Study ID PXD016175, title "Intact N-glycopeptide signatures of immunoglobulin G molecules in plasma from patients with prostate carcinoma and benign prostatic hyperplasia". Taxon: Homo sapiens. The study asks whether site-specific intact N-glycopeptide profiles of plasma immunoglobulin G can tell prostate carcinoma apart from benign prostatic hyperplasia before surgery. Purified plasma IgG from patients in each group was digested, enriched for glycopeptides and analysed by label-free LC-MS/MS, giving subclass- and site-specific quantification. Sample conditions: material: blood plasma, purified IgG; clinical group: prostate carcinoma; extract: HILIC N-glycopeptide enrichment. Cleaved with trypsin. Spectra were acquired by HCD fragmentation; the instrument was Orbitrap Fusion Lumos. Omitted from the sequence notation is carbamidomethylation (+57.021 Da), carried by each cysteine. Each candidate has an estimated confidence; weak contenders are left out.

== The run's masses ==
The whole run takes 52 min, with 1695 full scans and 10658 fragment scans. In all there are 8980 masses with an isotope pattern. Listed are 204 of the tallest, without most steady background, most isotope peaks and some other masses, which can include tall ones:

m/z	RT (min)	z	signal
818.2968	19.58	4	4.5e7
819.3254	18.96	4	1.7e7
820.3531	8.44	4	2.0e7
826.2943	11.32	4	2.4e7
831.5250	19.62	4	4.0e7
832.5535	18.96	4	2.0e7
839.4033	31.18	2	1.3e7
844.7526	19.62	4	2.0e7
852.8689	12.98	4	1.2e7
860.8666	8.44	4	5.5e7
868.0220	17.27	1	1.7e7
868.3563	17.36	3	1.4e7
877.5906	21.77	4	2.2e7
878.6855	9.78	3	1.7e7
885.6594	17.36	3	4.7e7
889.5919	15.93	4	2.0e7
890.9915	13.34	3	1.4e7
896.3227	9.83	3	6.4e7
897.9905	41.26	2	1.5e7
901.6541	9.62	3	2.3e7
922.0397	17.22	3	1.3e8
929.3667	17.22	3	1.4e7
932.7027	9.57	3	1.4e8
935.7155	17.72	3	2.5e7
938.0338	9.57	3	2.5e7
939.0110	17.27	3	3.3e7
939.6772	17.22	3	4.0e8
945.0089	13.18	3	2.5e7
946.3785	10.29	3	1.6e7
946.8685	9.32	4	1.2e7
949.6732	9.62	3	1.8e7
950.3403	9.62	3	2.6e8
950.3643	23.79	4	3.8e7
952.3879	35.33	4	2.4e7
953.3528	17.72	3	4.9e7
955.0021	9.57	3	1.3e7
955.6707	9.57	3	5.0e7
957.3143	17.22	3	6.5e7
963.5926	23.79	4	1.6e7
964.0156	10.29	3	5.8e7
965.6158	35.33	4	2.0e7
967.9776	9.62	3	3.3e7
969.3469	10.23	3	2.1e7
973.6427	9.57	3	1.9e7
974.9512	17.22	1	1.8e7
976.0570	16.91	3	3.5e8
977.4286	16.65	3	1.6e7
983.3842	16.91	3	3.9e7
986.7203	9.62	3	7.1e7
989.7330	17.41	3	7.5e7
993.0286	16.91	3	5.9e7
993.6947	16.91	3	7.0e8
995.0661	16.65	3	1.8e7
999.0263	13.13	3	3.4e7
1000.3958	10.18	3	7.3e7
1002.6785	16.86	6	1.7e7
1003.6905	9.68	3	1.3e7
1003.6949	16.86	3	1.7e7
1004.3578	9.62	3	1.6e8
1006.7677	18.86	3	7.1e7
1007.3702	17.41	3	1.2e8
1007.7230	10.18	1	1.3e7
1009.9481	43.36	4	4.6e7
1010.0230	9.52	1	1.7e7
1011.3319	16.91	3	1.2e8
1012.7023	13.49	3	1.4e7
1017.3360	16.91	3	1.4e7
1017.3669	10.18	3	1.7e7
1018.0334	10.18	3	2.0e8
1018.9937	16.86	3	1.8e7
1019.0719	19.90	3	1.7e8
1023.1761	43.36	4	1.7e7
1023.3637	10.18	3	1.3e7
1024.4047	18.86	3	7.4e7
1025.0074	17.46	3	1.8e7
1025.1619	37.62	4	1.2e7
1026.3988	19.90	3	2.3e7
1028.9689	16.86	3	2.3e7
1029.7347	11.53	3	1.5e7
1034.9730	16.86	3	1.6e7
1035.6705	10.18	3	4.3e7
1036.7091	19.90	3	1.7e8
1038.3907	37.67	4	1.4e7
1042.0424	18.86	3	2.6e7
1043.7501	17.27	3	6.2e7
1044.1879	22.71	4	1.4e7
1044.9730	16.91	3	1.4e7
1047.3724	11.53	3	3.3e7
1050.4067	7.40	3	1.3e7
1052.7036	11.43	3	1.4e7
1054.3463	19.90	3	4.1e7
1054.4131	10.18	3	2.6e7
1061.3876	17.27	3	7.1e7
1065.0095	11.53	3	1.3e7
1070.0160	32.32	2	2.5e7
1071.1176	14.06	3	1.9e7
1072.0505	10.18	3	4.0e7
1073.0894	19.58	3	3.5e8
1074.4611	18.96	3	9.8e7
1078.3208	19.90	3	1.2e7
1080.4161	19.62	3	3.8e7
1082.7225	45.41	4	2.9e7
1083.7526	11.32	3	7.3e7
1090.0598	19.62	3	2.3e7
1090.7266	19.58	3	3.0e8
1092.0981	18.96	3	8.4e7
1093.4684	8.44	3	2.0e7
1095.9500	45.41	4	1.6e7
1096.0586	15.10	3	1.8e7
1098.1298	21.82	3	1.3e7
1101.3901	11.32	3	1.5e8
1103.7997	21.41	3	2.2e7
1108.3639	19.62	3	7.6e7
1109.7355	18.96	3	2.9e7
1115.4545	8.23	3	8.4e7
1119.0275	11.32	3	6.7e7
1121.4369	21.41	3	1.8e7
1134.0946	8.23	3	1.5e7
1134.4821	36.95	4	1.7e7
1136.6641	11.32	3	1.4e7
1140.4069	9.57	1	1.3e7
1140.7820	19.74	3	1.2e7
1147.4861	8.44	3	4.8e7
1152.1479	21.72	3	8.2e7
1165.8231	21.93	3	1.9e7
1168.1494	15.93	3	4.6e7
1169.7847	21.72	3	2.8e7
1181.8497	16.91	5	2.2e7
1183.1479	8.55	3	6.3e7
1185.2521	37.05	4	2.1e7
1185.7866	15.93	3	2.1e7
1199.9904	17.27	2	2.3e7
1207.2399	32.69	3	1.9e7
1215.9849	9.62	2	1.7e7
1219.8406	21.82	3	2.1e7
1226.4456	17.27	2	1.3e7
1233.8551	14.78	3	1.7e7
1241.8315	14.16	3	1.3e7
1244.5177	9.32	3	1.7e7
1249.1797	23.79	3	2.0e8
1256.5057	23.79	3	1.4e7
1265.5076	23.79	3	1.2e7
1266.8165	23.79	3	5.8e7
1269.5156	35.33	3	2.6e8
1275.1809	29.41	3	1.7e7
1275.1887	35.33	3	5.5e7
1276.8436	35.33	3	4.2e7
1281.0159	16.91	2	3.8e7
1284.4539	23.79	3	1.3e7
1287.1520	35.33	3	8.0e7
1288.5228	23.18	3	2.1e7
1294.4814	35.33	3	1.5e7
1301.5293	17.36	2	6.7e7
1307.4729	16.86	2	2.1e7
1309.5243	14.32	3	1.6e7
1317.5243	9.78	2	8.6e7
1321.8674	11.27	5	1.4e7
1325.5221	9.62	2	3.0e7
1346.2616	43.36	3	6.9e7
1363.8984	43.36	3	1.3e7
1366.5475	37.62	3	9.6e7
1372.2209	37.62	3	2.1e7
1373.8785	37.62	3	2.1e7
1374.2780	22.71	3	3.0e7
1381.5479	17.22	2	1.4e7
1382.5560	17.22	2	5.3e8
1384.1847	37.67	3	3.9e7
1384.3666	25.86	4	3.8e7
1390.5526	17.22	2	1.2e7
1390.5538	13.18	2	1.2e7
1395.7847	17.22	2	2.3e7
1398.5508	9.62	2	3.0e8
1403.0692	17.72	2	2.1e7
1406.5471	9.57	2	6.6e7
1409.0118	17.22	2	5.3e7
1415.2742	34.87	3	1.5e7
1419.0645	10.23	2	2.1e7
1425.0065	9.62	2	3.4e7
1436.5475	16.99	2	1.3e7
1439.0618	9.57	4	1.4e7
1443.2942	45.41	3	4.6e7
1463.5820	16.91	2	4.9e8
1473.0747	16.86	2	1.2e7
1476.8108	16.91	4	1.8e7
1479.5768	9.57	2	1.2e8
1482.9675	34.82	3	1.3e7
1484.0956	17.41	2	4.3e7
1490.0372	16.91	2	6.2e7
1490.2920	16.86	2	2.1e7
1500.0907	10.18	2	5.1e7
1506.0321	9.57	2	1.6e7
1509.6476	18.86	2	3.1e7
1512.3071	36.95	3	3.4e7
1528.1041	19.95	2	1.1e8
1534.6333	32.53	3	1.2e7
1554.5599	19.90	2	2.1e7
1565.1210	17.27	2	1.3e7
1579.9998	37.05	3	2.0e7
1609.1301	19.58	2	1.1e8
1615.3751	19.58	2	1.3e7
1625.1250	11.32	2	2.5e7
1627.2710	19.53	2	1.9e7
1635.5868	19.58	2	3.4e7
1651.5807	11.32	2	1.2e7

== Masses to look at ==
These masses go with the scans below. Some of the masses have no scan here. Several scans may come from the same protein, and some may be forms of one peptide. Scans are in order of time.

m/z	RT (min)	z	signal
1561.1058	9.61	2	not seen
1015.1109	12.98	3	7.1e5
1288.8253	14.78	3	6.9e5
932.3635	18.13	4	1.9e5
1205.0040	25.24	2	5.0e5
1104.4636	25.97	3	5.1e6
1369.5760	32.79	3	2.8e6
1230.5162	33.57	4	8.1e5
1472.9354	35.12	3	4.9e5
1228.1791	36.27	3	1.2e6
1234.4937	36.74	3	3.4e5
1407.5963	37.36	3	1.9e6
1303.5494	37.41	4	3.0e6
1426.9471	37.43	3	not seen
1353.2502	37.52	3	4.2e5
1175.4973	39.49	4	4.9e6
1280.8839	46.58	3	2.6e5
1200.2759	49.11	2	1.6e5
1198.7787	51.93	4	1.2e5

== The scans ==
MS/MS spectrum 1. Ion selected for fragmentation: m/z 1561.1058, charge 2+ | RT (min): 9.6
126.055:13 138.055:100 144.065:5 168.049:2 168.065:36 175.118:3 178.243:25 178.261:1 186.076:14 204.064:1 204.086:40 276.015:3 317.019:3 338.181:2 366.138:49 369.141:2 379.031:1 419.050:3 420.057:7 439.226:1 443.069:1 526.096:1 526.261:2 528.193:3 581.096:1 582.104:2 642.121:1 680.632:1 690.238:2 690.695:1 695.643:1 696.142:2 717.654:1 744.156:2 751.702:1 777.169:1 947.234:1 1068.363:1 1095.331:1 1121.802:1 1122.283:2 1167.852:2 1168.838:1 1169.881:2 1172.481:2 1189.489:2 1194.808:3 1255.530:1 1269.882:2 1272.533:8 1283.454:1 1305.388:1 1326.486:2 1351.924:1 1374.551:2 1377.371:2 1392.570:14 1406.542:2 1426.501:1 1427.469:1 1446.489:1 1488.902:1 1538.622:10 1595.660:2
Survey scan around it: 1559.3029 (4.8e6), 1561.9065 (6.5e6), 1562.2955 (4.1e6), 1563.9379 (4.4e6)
Assignments: ox HexNAc fragment at 138.055 | ox HexHexNAc at 366.138 | ox HexNAc at 204.086 | ox HexNAc-2H2O at 168.065 | Y1 at 1392.570 | ox HexNAc-H2O at 186.076 | Y1+Fuc at 1538.622 | ox HexNAc fragment at 144.065 | y1 at 175.118 | ox Hex2HexNAc at 528.193 | y4 at 526.261 | Y2 at 1595.660 | b3-18 at 369.141 | y2 at 338.181 | Y0 at 1189.489 | y3 at 439.226
Candidate sequences:
1. EEQYNSTYR, glycosylated (about 1931 Da of glycan, composition uncertain), taking the precursor as the M+1 isotope peak, 90%

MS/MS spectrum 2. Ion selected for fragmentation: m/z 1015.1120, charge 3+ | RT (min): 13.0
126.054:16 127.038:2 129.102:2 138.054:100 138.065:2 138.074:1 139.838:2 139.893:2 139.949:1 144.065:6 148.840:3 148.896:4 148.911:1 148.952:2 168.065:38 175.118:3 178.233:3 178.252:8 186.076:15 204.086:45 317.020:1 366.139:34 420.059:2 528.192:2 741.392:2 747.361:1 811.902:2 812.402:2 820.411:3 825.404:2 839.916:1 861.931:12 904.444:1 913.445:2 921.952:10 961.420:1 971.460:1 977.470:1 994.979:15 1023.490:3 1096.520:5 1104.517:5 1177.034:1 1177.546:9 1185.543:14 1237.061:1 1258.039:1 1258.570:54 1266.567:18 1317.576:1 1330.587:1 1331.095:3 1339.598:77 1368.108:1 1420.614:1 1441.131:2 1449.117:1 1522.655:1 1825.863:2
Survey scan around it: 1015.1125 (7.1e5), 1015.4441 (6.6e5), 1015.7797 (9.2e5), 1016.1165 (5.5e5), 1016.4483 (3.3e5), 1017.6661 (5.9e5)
Assignments: no ion series assigned
Candidate sequences: none found

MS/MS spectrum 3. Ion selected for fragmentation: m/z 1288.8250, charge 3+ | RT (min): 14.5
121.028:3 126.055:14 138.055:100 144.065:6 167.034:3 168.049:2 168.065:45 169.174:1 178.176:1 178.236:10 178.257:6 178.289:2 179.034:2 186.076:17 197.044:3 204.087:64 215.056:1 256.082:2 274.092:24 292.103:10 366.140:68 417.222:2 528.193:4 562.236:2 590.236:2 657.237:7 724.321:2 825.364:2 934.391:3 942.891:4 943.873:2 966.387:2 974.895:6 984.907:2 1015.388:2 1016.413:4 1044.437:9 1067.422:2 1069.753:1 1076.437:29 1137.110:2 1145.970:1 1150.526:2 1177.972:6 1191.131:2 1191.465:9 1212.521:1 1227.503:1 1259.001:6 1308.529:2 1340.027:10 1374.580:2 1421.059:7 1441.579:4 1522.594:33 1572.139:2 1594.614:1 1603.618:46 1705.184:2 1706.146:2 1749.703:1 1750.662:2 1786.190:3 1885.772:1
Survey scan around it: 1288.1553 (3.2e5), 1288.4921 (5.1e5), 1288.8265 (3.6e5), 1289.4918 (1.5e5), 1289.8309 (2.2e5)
Assignments: ox HexNAc fragment at 138.055 | ox HexHexNAc at 366.140 | ox HexNAc at 204.087 | ox HexNAc-2H2O at 168.065 | Y1^2 at 1076.437 | ox NeuAc-H2O at 274.092 | ox HexNAc-H2O at 186.076 | ox NeuAc at 292.103 | Y4^2 at 1340.027 | ox HexHexNAcNeuAc at 657.237 | Y5^2 at 1421.059 | Y2^2 at 1177.972 | Y3^2 at 1259.001 | Y0^2 at 974.895 | ox HexNAc fragment at 144.065 | ox Hex2HexNAc at 528.193 | y4 at 417.222 | a5 at 562.236 | y6 at 724.321 | b5 at 590.236 | y7 at 825.364 | y10 at 1212.521
Candidate sequences:
1. HEEGHM(+15.99)LN(+1913.68)CTCFGQGR with an M+2 precursor, 90%

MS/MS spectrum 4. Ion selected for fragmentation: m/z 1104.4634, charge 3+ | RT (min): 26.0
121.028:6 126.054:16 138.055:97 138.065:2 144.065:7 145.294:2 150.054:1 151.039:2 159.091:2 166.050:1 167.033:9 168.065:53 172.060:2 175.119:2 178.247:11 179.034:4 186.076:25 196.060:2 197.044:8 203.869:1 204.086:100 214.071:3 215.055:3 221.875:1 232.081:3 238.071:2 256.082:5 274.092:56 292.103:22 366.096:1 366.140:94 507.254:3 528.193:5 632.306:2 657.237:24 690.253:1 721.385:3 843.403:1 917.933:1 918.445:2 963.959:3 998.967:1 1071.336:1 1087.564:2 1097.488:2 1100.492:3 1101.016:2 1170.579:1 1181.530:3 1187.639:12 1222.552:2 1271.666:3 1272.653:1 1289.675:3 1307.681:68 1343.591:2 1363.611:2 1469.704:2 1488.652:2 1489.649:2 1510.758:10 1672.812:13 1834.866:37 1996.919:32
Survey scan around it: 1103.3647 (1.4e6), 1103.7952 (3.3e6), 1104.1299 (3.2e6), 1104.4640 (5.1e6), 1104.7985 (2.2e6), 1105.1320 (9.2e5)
Assignments: ox HexNAc at 204.086 | ox HexNAc fragment at 138.055 | ox HexHexNAc at 366.140 | Y1 at 1307.681 | ox NeuAc-H2O at 274.092 | ox HexNAc-2H2O at 168.065 | Y4 at 1834.866 | Y5 at 1996.919 | ox HexNAc-H2O at 186.076 | ox HexHexNAcNeuAc at 657.237 | ox NeuAc at 292.103 | Y3 at 1672.812 | Y2 at 1510.758 | ox HexNAc fragment at 144.065 | ox Hex2HexNAc at 528.193 | y7 at 721.385 | y5 at 507.254 | y1 at 175.119 | Y5^2 at 998.967 | Y4^2 at 917.933
Candidate sequences:
1. GLN(+2204.77)VTLSSTGR with an M+2 precursor, 90%

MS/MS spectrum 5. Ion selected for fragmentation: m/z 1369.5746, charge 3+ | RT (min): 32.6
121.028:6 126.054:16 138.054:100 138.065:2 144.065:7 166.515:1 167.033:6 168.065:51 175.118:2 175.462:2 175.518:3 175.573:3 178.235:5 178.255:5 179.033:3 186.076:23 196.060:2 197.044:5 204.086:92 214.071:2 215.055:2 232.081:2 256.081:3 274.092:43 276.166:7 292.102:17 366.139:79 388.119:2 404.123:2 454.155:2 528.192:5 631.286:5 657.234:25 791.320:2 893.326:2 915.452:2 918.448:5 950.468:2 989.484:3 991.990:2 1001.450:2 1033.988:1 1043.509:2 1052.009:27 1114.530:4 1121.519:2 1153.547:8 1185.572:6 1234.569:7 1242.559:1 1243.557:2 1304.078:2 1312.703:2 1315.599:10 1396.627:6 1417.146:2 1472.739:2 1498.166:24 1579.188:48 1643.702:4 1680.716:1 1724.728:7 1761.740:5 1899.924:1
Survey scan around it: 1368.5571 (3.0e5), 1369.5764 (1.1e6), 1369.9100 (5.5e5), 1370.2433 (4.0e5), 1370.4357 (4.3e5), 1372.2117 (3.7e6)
Assignments: ox HexNAc fragment at 138.054 | ox HexNAc at 204.086 | ox HexHexNAc at 366.139 | ox HexNAc-2H2O at 168.065 | ox NeuAc-H2O at 274.092 | Y1^2 at 1052.009 | ox HexHexNAcNeuAc at 657.234 | ox HexNAc-H2O at 186.076 | ox NeuAc at 292.102 | Y4^2 at 1315.599 | Y2^2 at 1153.547 | y2 at 276.166 | ox HexNAc fragment at 144.065 | Y3^2 at 1234.569 | Y5^2 at 1396.627 | b10 at 1185.572 | ox Hex2HexNAc at 528.192 | b5 at 631.286 | b9 at 1114.530 | Y0^2 at 950.468 | int. CQD at 404.123 | y1 at 175.118 | b8 at 1001.450 | b6 at 791.320 | Y0 at 1899.924
Candidate sequences:
1. KVCQDCPLLAPLN(+2204.77)DTR with an M+2 precursor, 90%

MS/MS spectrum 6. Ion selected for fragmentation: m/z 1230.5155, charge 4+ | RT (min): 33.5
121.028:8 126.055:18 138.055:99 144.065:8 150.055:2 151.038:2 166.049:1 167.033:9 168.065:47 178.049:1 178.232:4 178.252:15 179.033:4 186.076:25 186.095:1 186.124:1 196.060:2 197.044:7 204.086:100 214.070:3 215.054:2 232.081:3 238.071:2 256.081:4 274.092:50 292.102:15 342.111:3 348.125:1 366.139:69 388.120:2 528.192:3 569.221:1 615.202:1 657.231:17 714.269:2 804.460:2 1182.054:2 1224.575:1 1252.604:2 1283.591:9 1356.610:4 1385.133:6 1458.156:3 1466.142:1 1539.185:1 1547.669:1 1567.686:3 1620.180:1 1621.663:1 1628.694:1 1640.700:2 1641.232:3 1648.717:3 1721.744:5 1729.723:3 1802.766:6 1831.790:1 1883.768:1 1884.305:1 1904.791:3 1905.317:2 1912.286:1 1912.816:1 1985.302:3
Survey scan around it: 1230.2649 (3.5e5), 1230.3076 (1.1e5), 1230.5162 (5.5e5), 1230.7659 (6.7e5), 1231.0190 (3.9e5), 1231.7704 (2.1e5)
Assignments: no ion series assigned
Candidate sequences: unidentified

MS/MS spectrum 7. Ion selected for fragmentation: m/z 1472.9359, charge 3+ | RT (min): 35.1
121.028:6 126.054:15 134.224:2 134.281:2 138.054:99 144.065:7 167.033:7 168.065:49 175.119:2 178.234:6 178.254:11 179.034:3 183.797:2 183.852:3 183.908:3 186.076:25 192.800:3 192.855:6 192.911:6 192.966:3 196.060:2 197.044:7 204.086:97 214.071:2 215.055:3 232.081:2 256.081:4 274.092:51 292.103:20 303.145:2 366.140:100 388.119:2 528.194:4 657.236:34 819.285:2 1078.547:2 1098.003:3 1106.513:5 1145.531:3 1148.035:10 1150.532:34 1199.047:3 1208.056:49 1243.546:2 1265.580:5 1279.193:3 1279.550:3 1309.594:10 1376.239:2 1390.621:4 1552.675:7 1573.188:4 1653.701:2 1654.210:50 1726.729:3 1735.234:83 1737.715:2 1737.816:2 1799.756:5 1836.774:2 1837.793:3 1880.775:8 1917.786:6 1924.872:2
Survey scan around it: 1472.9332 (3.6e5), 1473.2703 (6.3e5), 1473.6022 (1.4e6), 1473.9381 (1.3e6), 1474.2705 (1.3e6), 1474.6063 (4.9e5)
Assignments: no ion series assigned
Candidate sequences: none found

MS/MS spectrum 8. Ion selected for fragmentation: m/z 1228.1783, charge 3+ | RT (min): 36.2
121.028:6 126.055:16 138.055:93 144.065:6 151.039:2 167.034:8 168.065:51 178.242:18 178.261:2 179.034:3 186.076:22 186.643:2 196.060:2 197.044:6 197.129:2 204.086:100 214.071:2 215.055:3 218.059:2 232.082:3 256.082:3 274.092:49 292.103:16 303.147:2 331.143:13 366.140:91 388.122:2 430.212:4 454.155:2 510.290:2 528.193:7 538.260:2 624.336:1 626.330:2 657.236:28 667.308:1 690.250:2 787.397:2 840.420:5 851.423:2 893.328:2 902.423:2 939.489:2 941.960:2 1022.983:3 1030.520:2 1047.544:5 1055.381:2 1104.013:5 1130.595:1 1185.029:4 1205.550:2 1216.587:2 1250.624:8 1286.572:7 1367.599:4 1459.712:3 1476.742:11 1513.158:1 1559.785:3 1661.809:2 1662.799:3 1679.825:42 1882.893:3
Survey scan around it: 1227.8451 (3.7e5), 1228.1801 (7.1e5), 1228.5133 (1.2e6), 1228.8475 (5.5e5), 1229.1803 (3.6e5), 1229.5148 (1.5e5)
Assignments: ox HexNAc at 204.086 | ox HexNAc fragment at 138.055 | ox HexHexNAc at 366.140 | ox HexNAc-2H2O at 168.065 | ox NeuAc-H2O at 274.092 | Y1 at 1679.825 | ox HexHexNAcNeuAc at 657.236 | ox HexNAc-H2O at 186.076 | ox NeuAc at 292.103 | b3 at 331.143 | Y0 at 1476.742 | ox Hex2HexNAc at 528.193 | ox HexNAc fragment at 144.065 | Y1^2 at 840.420 | y9 at 1047.544 | Y4^2 at 1104.013 | b4 at 430.212 | Y5^2 at 1185.029 | Y2 at 1882.893 | Y3^2 at 1022.983 | y9-17 at 1030.520 | int. PVLAE at 510.290 | Y2^2 at 941.960 | int. VP at 197.129 | b11 at 1216.587 | b2 at 218.059 | y7 at 851.423 | b6 at 626.330 | b9 at 939.489 | y4 at 538.260 | a3 at 303.147 | int. PVLAEN at 624.336 | y5 at 667.308
Candidate sequences:
1. CGLVPVLAENYN(+2204.77)K with an M+1 precursor, 90%

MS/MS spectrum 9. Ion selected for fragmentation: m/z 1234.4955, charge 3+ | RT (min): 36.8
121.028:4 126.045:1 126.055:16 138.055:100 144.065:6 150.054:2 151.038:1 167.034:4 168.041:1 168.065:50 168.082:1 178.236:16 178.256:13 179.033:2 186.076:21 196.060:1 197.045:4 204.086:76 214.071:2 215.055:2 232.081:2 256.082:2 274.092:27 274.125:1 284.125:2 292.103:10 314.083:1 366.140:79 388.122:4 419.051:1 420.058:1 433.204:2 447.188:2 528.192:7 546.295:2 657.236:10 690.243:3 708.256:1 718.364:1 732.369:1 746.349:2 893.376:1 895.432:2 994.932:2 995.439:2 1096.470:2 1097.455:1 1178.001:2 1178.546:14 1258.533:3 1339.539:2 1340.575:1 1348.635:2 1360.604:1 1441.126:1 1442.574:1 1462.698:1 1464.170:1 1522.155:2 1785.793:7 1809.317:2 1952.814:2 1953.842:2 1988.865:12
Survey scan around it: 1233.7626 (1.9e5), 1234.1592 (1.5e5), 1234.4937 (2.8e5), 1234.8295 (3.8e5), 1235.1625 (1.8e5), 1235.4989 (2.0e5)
Assignments: ox HexNAc fragment at 138.055 | ox HexHexNAc at 366.140 | ox HexNAc at 204.086 | ox HexNAc-2H2O at 168.065 | ox NeuAc-H2O at 274.092 | ox HexNAc-H2O at 186.076 | y10 at 1178.546 | Y1 at 1988.865 | ox HexHexNAcNeuAc at 657.236 | ox NeuAc at 292.103 | ox Hex2HexNAc at 528.192 | Y0 at 1785.793 | ox HexNAc fragment at 144.065 | Y4^2 at 1258.533 | Y1^2+i at 995.439 | y7 at 895.432 | y4 at 433.204 | y5 at 546.295 | int. PGE at 284.125 | Y2^2 at 1096.470 | int. PGEYWL at 746.349 | Y1^2 at 994.932 | int. PGEY at 447.188 | Y5^3 at 893.376 | y6 at 732.369
Candidate sequences:
1. N(+1913.68)YCGLPGEYWLGNDK with an M+2 precursor, 90%

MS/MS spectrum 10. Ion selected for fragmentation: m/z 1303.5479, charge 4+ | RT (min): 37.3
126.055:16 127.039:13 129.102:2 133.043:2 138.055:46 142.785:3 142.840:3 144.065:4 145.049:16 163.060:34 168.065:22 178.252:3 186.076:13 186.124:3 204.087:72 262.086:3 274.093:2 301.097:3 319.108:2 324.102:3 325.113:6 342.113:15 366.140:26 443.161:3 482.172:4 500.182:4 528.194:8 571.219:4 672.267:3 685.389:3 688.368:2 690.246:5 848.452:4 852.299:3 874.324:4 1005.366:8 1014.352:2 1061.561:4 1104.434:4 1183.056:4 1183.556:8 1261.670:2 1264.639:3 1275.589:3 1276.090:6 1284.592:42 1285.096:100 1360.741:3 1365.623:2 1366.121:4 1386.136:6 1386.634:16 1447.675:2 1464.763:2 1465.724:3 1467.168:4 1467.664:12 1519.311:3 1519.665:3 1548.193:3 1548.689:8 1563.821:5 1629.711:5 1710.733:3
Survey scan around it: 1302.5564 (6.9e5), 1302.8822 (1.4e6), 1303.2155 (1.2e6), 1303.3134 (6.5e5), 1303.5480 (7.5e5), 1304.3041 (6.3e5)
Assignments: Y1^2+i at 1285.096 | ox HexNAc at 204.087 | ox HexNAc fragment at 138.055 | Y1^2 at 1284.592 | ox HexHexNAc at 366.140 | ox HexNAc-2H2O at 168.065 | Y2^2+i at 1386.634 | y2 at 342.113 | ox HexNAc-H2O at 186.076 | Y3^2+i at 1467.664 | Y4^2+i at 1548.689 | ox Hex2HexNAc at 528.194 | y9 at 1005.366 | Y0^2+i at 1183.556 | Y2^2 at 1386.136 | Y0^2 at 1183.056 | b8 at 848.452 | y8 at 874.324 | y4 at 500.182 | y5 at 571.219 | ox HexNAc fragment at 144.065 | Y3^2 at 1467.168 | b10 at 1061.561 | y10 at 1104.434 | y4-18 at 482.172 | int. GK at 186.124 | int. GTC-18 at 301.097 | int. TC at 262.086 | b13 at 1360.741 | b7 at 685.389 | y6 at 672.267 | y3 at 443.161 | y2-18 at 324.102 | Y4^2 at 1548.193 | imm(C(cam)) at 133.043 | int. GTC at 319.108 | int. PTLYNV at 688.368 | ox NeuAc-H2O at 274.093 | b12 at 1261.670
Candidate sequences:
1. STGKPTLYNVSLVMSDTAGTCY carrying about 2846 Da of N-glycan of unsettled composition, 90%

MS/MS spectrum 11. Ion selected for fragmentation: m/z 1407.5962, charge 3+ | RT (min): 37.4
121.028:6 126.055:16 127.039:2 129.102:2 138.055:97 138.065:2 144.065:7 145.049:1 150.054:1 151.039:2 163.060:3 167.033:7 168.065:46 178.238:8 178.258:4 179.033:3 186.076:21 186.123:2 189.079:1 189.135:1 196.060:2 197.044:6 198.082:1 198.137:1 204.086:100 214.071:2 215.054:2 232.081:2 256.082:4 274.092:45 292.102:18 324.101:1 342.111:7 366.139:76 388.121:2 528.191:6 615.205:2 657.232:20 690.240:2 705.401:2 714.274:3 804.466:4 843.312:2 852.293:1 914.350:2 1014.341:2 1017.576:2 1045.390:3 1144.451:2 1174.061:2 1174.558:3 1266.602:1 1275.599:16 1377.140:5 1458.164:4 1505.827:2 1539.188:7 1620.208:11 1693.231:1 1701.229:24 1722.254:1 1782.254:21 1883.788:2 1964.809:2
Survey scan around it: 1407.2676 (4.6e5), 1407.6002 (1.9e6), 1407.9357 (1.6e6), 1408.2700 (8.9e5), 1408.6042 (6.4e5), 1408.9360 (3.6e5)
Assignments: ox HexNAc at 204.086 | ox HexNAc fragment at 138.055 | ox HexHexNAc at 366.139 | ox HexNAc-2H2O at 168.065 | ox NeuAc-H2O at 274.092 | ox HexNAc-H2O at 186.076 | ox HexHexNAcNeuAc at 657.232 | ox NeuAc at 292.102 | Y1^2 at 1275.599 | Y5^2 at 1620.208 | Y4^2 at 1539.188 | ox HexNAc fragment at 144.065 | y2 at 342.111 | ox Hex2HexNAc at 528.191 | Y2^2 at 1377.140 | b8 at 804.466 | Y3^2 at 1458.164 | Y0^2+i at 1174.558 | y9 at 1045.390 | y6 at 714.274 | b7 at 705.401 | y8 at 914.350 | y7 at 843.312 | Y0^2 at 1174.061 | y5 at 615.205 | y10 at 1144.451 | b10 at 1017.576 | int. GK at 186.123 | y2-18 at 324.101
Candidate sequences:
1. LAGKPTHVN(+1872.65)VSVVMAEVDGTCY with an M+1 precursor, 90%

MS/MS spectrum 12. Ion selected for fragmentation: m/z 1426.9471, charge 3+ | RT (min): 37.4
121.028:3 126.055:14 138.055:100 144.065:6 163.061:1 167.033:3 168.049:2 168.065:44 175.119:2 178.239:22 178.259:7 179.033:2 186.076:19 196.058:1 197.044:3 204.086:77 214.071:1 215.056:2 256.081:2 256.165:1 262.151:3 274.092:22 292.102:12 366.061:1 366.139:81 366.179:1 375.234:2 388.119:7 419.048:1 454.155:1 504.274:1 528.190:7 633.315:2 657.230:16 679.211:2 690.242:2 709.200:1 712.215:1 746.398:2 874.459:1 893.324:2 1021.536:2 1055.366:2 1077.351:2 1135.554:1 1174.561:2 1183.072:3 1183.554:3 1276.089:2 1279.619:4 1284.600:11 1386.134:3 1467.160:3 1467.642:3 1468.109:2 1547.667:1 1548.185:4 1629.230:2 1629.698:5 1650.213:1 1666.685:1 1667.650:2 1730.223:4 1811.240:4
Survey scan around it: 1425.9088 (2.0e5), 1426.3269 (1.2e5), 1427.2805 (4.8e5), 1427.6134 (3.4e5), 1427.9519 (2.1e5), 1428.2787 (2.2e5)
Assignments: ox HexNAc fragment at 138.055 | ox HexHexNAc at 366.139 | ox HexNAc at 204.086 | ox HexNAc-2H2O at 168.065 | ox NeuAc-H2O at 274.092 | ox HexNAc-H2O at 186.076 | ox HexHexNAcNeuAc at 657.230 | ox NeuAc at 292.102 | Y1^2 at 1284.600 | ox Hex2HexNAc at 528.190 | ox HexNAc fragment at 144.065 | Y4^2 at 1548.185 | y11 at 1279.619 | Y2^2 at 1386.134 | y2 at 262.151 | Y3^2 at 1467.160 | Y0^2 at 1183.072 | y6 at 746.398 | y5 at 633.315 | y1 at 175.119 | y8 at 1021.536 | y3 at 375.234 | Y5^2 at 1629.230 | y7 at 874.459 | y4 at 504.274 | b3 at 256.165 | y9 at 1135.554
Candidate sequences:
1. AALAAFNAQNN(+1913.68)GSNFQLEEISR, 90%

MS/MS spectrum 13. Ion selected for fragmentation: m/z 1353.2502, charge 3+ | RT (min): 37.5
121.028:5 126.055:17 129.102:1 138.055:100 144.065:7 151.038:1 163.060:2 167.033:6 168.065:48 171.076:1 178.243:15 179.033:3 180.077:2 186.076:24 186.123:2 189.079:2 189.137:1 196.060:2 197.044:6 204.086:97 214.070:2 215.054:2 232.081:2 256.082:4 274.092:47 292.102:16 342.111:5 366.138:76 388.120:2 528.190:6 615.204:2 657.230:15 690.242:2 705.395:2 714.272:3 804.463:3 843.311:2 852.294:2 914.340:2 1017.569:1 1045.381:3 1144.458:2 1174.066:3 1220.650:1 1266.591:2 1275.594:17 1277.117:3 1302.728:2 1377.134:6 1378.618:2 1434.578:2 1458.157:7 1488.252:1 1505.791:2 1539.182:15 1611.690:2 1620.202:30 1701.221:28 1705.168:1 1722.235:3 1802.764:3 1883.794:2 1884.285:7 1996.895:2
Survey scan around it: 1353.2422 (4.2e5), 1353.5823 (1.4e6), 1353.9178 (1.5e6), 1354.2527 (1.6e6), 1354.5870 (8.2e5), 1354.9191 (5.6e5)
Assignments: ox HexNAc fragment at 138.055 | ox HexNAc at 204.086 | ox HexHexNAc at 366.138 | ox HexNAc-2H2O at 168.065 | ox NeuAc-H2O at 274.092 | Y5^2 at 1620.202 | ox HexNAc-H2O at 186.076 | Y1^2 at 1275.594 | ox NeuAc at 292.102 | Y4^2 at 1539.182 | ox HexHexNAcNeuAc at 657.230 | Y3^2 at 1458.157 | ox HexNAc fragment at 144.065 | Y2^2 at 1377.134 | ox Hex2HexNAc at 528.190 | y2 at 342.111 | b8 at 804.463 | y9 at 1045.381 | Y0^2 at 1174.066 | y6 at 714.272 | int. GK at 186.123 | b7 at 705.395 | y7 at 843.311 | y5 at 615.204 | y8 at 914.340 | y10 at 1144.458 | b13 at 1302.728 | b10 at 1017.569
Candidate sequences:
1. LAGKPTHVN(+1710.60)VSVVMAEVDGTCY, 90%

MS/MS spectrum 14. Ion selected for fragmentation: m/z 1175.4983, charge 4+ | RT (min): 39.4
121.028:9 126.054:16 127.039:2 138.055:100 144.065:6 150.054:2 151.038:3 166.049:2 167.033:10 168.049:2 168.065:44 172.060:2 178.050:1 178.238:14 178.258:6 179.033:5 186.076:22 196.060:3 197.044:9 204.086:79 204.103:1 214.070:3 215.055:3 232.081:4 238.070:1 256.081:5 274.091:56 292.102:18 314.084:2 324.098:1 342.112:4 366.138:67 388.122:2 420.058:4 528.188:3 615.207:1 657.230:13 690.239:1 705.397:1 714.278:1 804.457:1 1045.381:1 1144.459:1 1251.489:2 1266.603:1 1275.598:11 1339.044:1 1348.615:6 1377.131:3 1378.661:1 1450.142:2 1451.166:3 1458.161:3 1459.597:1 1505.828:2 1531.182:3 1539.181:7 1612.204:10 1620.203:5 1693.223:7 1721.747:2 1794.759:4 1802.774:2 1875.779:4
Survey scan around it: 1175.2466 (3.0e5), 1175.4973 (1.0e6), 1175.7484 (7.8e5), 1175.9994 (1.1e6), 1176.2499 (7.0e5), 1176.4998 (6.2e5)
Assignments: ox HexNAc fragment at 138.055 | ox HexNAc at 204.086 | ox HexHexNAc at 366.138 | ox NeuAc-H2O at 274.091 | ox HexNAc-2H2O at 168.065 | ox HexNAc-H2O at 186.076 | ox NeuAc at 292.102 | ox HexHexNAcNeuAc at 657.230 | Y1^2 at 1275.598 | Y4^2 at 1539.181 | ox HexNAc fragment at 144.065 | Y5^2 at 1620.203 | y2 at 342.112 | ox Hex2HexNAc at 528.188 | Y2^2 at 1377.131 | Y3^2 at 1458.161 | y6 at 714.278 | y5 at 615.207 | b7 at 705.397 | b8 at 804.457 | y10 at 1144.459 | y9 at 1045.381 | y2-18 at 324.098
Candidate sequences:
1. LAGKPTHVNVSVVMAEVDGTCY with an N-glycan of about 2352 Da, composition not settled, 90%

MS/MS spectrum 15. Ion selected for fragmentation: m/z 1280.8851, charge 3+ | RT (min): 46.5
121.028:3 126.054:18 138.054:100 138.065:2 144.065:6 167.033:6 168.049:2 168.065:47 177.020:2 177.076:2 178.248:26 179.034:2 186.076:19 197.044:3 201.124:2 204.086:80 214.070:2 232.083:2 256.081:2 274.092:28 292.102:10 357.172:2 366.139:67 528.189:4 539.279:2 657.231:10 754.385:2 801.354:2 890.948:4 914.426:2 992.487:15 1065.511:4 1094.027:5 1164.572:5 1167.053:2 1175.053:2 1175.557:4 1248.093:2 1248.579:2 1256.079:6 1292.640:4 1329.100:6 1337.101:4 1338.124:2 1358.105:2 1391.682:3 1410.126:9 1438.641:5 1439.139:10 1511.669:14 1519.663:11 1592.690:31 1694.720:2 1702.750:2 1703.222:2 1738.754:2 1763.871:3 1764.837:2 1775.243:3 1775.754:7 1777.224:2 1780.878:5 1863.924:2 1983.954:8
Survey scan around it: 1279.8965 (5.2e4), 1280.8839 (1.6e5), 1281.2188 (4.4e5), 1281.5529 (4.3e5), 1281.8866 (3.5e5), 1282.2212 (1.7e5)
Assignments: ox HexNAc fragment at 138.054 | ox HexNAc at 204.086 | ox HexHexNAc at 366.139 | ox HexNAc-2H2O at 168.065 | ox NeuAc-H2O at 274.092 | ox HexNAc-H2O at 186.076 | Y1^2 at 992.487 | ox HexHexNAcNeuAc at 657.231 | ox NeuAc at 292.102 | Y1 at 1983.954 | Y4^2 at 1256.079 | ox HexNAc fragment at 144.065 | Y0 at 1780.878 | Y2^2 at 1094.027 | b10 at 1164.572 | Y0^2 at 890.948 | Y3^2+i at 1175.557 | Y5^2 at 1337.101 | ox Hex2HexNAc at 528.189 | Y1+Fuc^2 at 1065.511 | b11 at 1292.640 | b7 at 801.354 | a2 at 201.124 | Y2+Fuc^2 at 1167.053 | y6 at 754.385 | b5-18 at 539.279 | Y3^2 at 1175.053 | b3 at 357.172
Candidate sequences:
1. DLQSLEDILHQVEN(+2059.73)K, 90%

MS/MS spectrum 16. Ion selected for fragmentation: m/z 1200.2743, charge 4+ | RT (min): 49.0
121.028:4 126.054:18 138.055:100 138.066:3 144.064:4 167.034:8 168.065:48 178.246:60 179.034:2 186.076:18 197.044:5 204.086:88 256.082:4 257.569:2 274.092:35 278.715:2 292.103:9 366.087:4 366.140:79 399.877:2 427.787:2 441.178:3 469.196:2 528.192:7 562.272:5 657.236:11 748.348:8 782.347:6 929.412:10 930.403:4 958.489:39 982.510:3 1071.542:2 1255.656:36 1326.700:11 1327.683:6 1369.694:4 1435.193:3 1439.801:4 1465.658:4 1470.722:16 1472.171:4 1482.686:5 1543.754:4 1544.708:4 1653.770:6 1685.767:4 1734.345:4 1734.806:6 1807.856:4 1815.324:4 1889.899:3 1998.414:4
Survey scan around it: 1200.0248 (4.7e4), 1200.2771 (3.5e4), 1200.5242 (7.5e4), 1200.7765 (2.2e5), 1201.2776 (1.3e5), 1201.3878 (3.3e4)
Assignments: ox HexNAc fragment at 138.055 | ox HexNAc at 204.086 | ox HexHexNAc at 366.140 | ox HexNAc-2H2O at 168.065 | y8 at 958.489 | y11 at 1255.656 | ox NeuAc-H2O at 274.092 | ox HexNAc-H2O at 186.076 | Y1^2 at 1470.722 | y12 at 1326.700 | ox HexHexNAcNeuAc at 657.236 | b8 at 929.412 | ox NeuAc at 292.103 | y6 at 748.348 | ox Hex2HexNAc at 528.192 | b7 at 782.347 | b14 at 1482.686 | y5 at 562.272 | Y1+Fuc^2 at 1543.754 | Y5^2 at 1815.324 | ox HexNAc fragment at 144.064 | y13 at 1439.801 | b14-17 at 1465.658
Candidate sequences:
1. NPNNDQVFPN(+2059.73)GTLAPSIPIWGGSWR with an M+1 precursor, 90%

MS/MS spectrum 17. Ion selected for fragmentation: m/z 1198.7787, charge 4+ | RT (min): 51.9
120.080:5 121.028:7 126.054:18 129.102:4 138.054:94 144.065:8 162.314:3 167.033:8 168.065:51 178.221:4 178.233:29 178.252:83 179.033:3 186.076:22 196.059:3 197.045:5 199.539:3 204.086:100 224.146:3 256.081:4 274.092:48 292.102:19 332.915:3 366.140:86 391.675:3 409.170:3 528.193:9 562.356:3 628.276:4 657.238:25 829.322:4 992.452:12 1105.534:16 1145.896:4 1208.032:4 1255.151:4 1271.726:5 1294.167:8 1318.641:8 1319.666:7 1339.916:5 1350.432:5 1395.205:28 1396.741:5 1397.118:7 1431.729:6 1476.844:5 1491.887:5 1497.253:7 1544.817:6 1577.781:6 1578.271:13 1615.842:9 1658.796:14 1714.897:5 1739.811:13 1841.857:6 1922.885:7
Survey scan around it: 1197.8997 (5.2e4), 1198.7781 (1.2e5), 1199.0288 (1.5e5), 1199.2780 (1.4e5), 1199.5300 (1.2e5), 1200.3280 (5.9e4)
Assignments: ox HexNAc at 204.086 | ox HexNAc fragment at 138.054 | ox HexHexNAc at 366.140 | ox HexNAc-2H2O at 168.065 | ox NeuAc-H2O at 274.092 | Y1^2 at 1395.205 | ox HexHexNAcNeuAc at 657.238 | ox HexNAc-H2O at 186.076 | ox NeuAc at 292.102 | y9 at 1105.534 | Y4^2 at 1658.796 | Y3^2+i at 1578.271 | Y5^2 at 1739.811 | y8 at 992.452 | y14 at 1615.842 | ox Hex2HexNAc at 528.193 | y11 at 1318.641 | ox HexNAc fragment at 144.065 | y13 at 1544.817 | Y3^2 at 1577.781 | y12 at 1431.729 | y15 at 1714.897 | y1-18 at 129.102
Candidate sequences:
1. GTGN(+2204.77)DTVLNVALLNVISNQECNIK with an M+1 precursor, 90%

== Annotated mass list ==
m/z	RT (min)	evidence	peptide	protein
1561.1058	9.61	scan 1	EEQYNSTYR with an N-glycan of about 1931 Da, composition not settled, taking the precursor as the M+1 isotope peak	Immunoglobulin gamma-1 heavy chain (P0DOX5) (or a close relative)
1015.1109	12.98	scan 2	no label	-
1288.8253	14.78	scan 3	HEEGHM(+15.99)LN(+1913.68)CTCFGQGR with an M+2 precursor	FN1
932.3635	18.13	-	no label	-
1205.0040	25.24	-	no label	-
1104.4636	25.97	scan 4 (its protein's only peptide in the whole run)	GLN(+2204.77)VTLSSTGR with an M+2 precursor	C4A (or a close relative) (rests on one peptide)
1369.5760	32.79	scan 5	KVCQDCPLLAPLN(+2204.77)DTR with an M+2 precursor	AHSG
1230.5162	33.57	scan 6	no label	-
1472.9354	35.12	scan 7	no label	-
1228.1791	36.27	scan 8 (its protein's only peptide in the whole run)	CGLVPVLAENYN(+2204.77)K with an M+1 precursor	TF (rests on one peptide)
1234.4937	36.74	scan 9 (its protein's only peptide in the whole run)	N(+1913.68)YCGLPGEYWLGNDK with an M+2 precursor	FGB (rests on one peptide)
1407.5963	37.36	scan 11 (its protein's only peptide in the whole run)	LAGKPTHVN(+1872.65)VSVVMAEVDGTCY with an M+1 precursor	IGHA1 (rests on one peptide)
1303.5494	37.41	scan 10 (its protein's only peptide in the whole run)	STGKPTLYNVSLVMSDTAGTCY plus an N-glycan near 2846 Da; its composition is open	Immunoglobulin mu heavy chain (P0DOX6) (rests on one peptide)
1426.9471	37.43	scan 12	AALAAFNAQNN(+1913.68)GSNFQLEEISR	AHSG
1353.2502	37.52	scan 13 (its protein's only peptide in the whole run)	LAGKPTHVN(+1710.60)VSVVMAEVDGTCY	IGHA1 (rests on one peptide)
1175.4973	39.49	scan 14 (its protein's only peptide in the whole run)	LAGKPTHVNVSVVMAEVDGTCY, glycosylated (about 2352 Da of glycan, composition uncertain)	IGHA1 (rests on one peptide)
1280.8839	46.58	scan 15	DLQSLEDILHQVEN(+2059.73)K	FGG
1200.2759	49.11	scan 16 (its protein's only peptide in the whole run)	NPNNDQVFPN(+2059.73)GTLAPSIPIWGGSWR with an M+1 precursor	FCGBP (rests on one peptide)
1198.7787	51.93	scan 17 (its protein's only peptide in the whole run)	GTGN(+2204.77)DTVLNVALLNVISNQECNIK with an M+1 precursor	MST1 (or a close relative) (rests on one peptide)

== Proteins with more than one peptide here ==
- Scans 5 and 12: 2 peptides of Alpha-2-HS-glycoprotein (AHSG, P02765). These scans cover residues 144-159 and 166-187 of its 367 residues.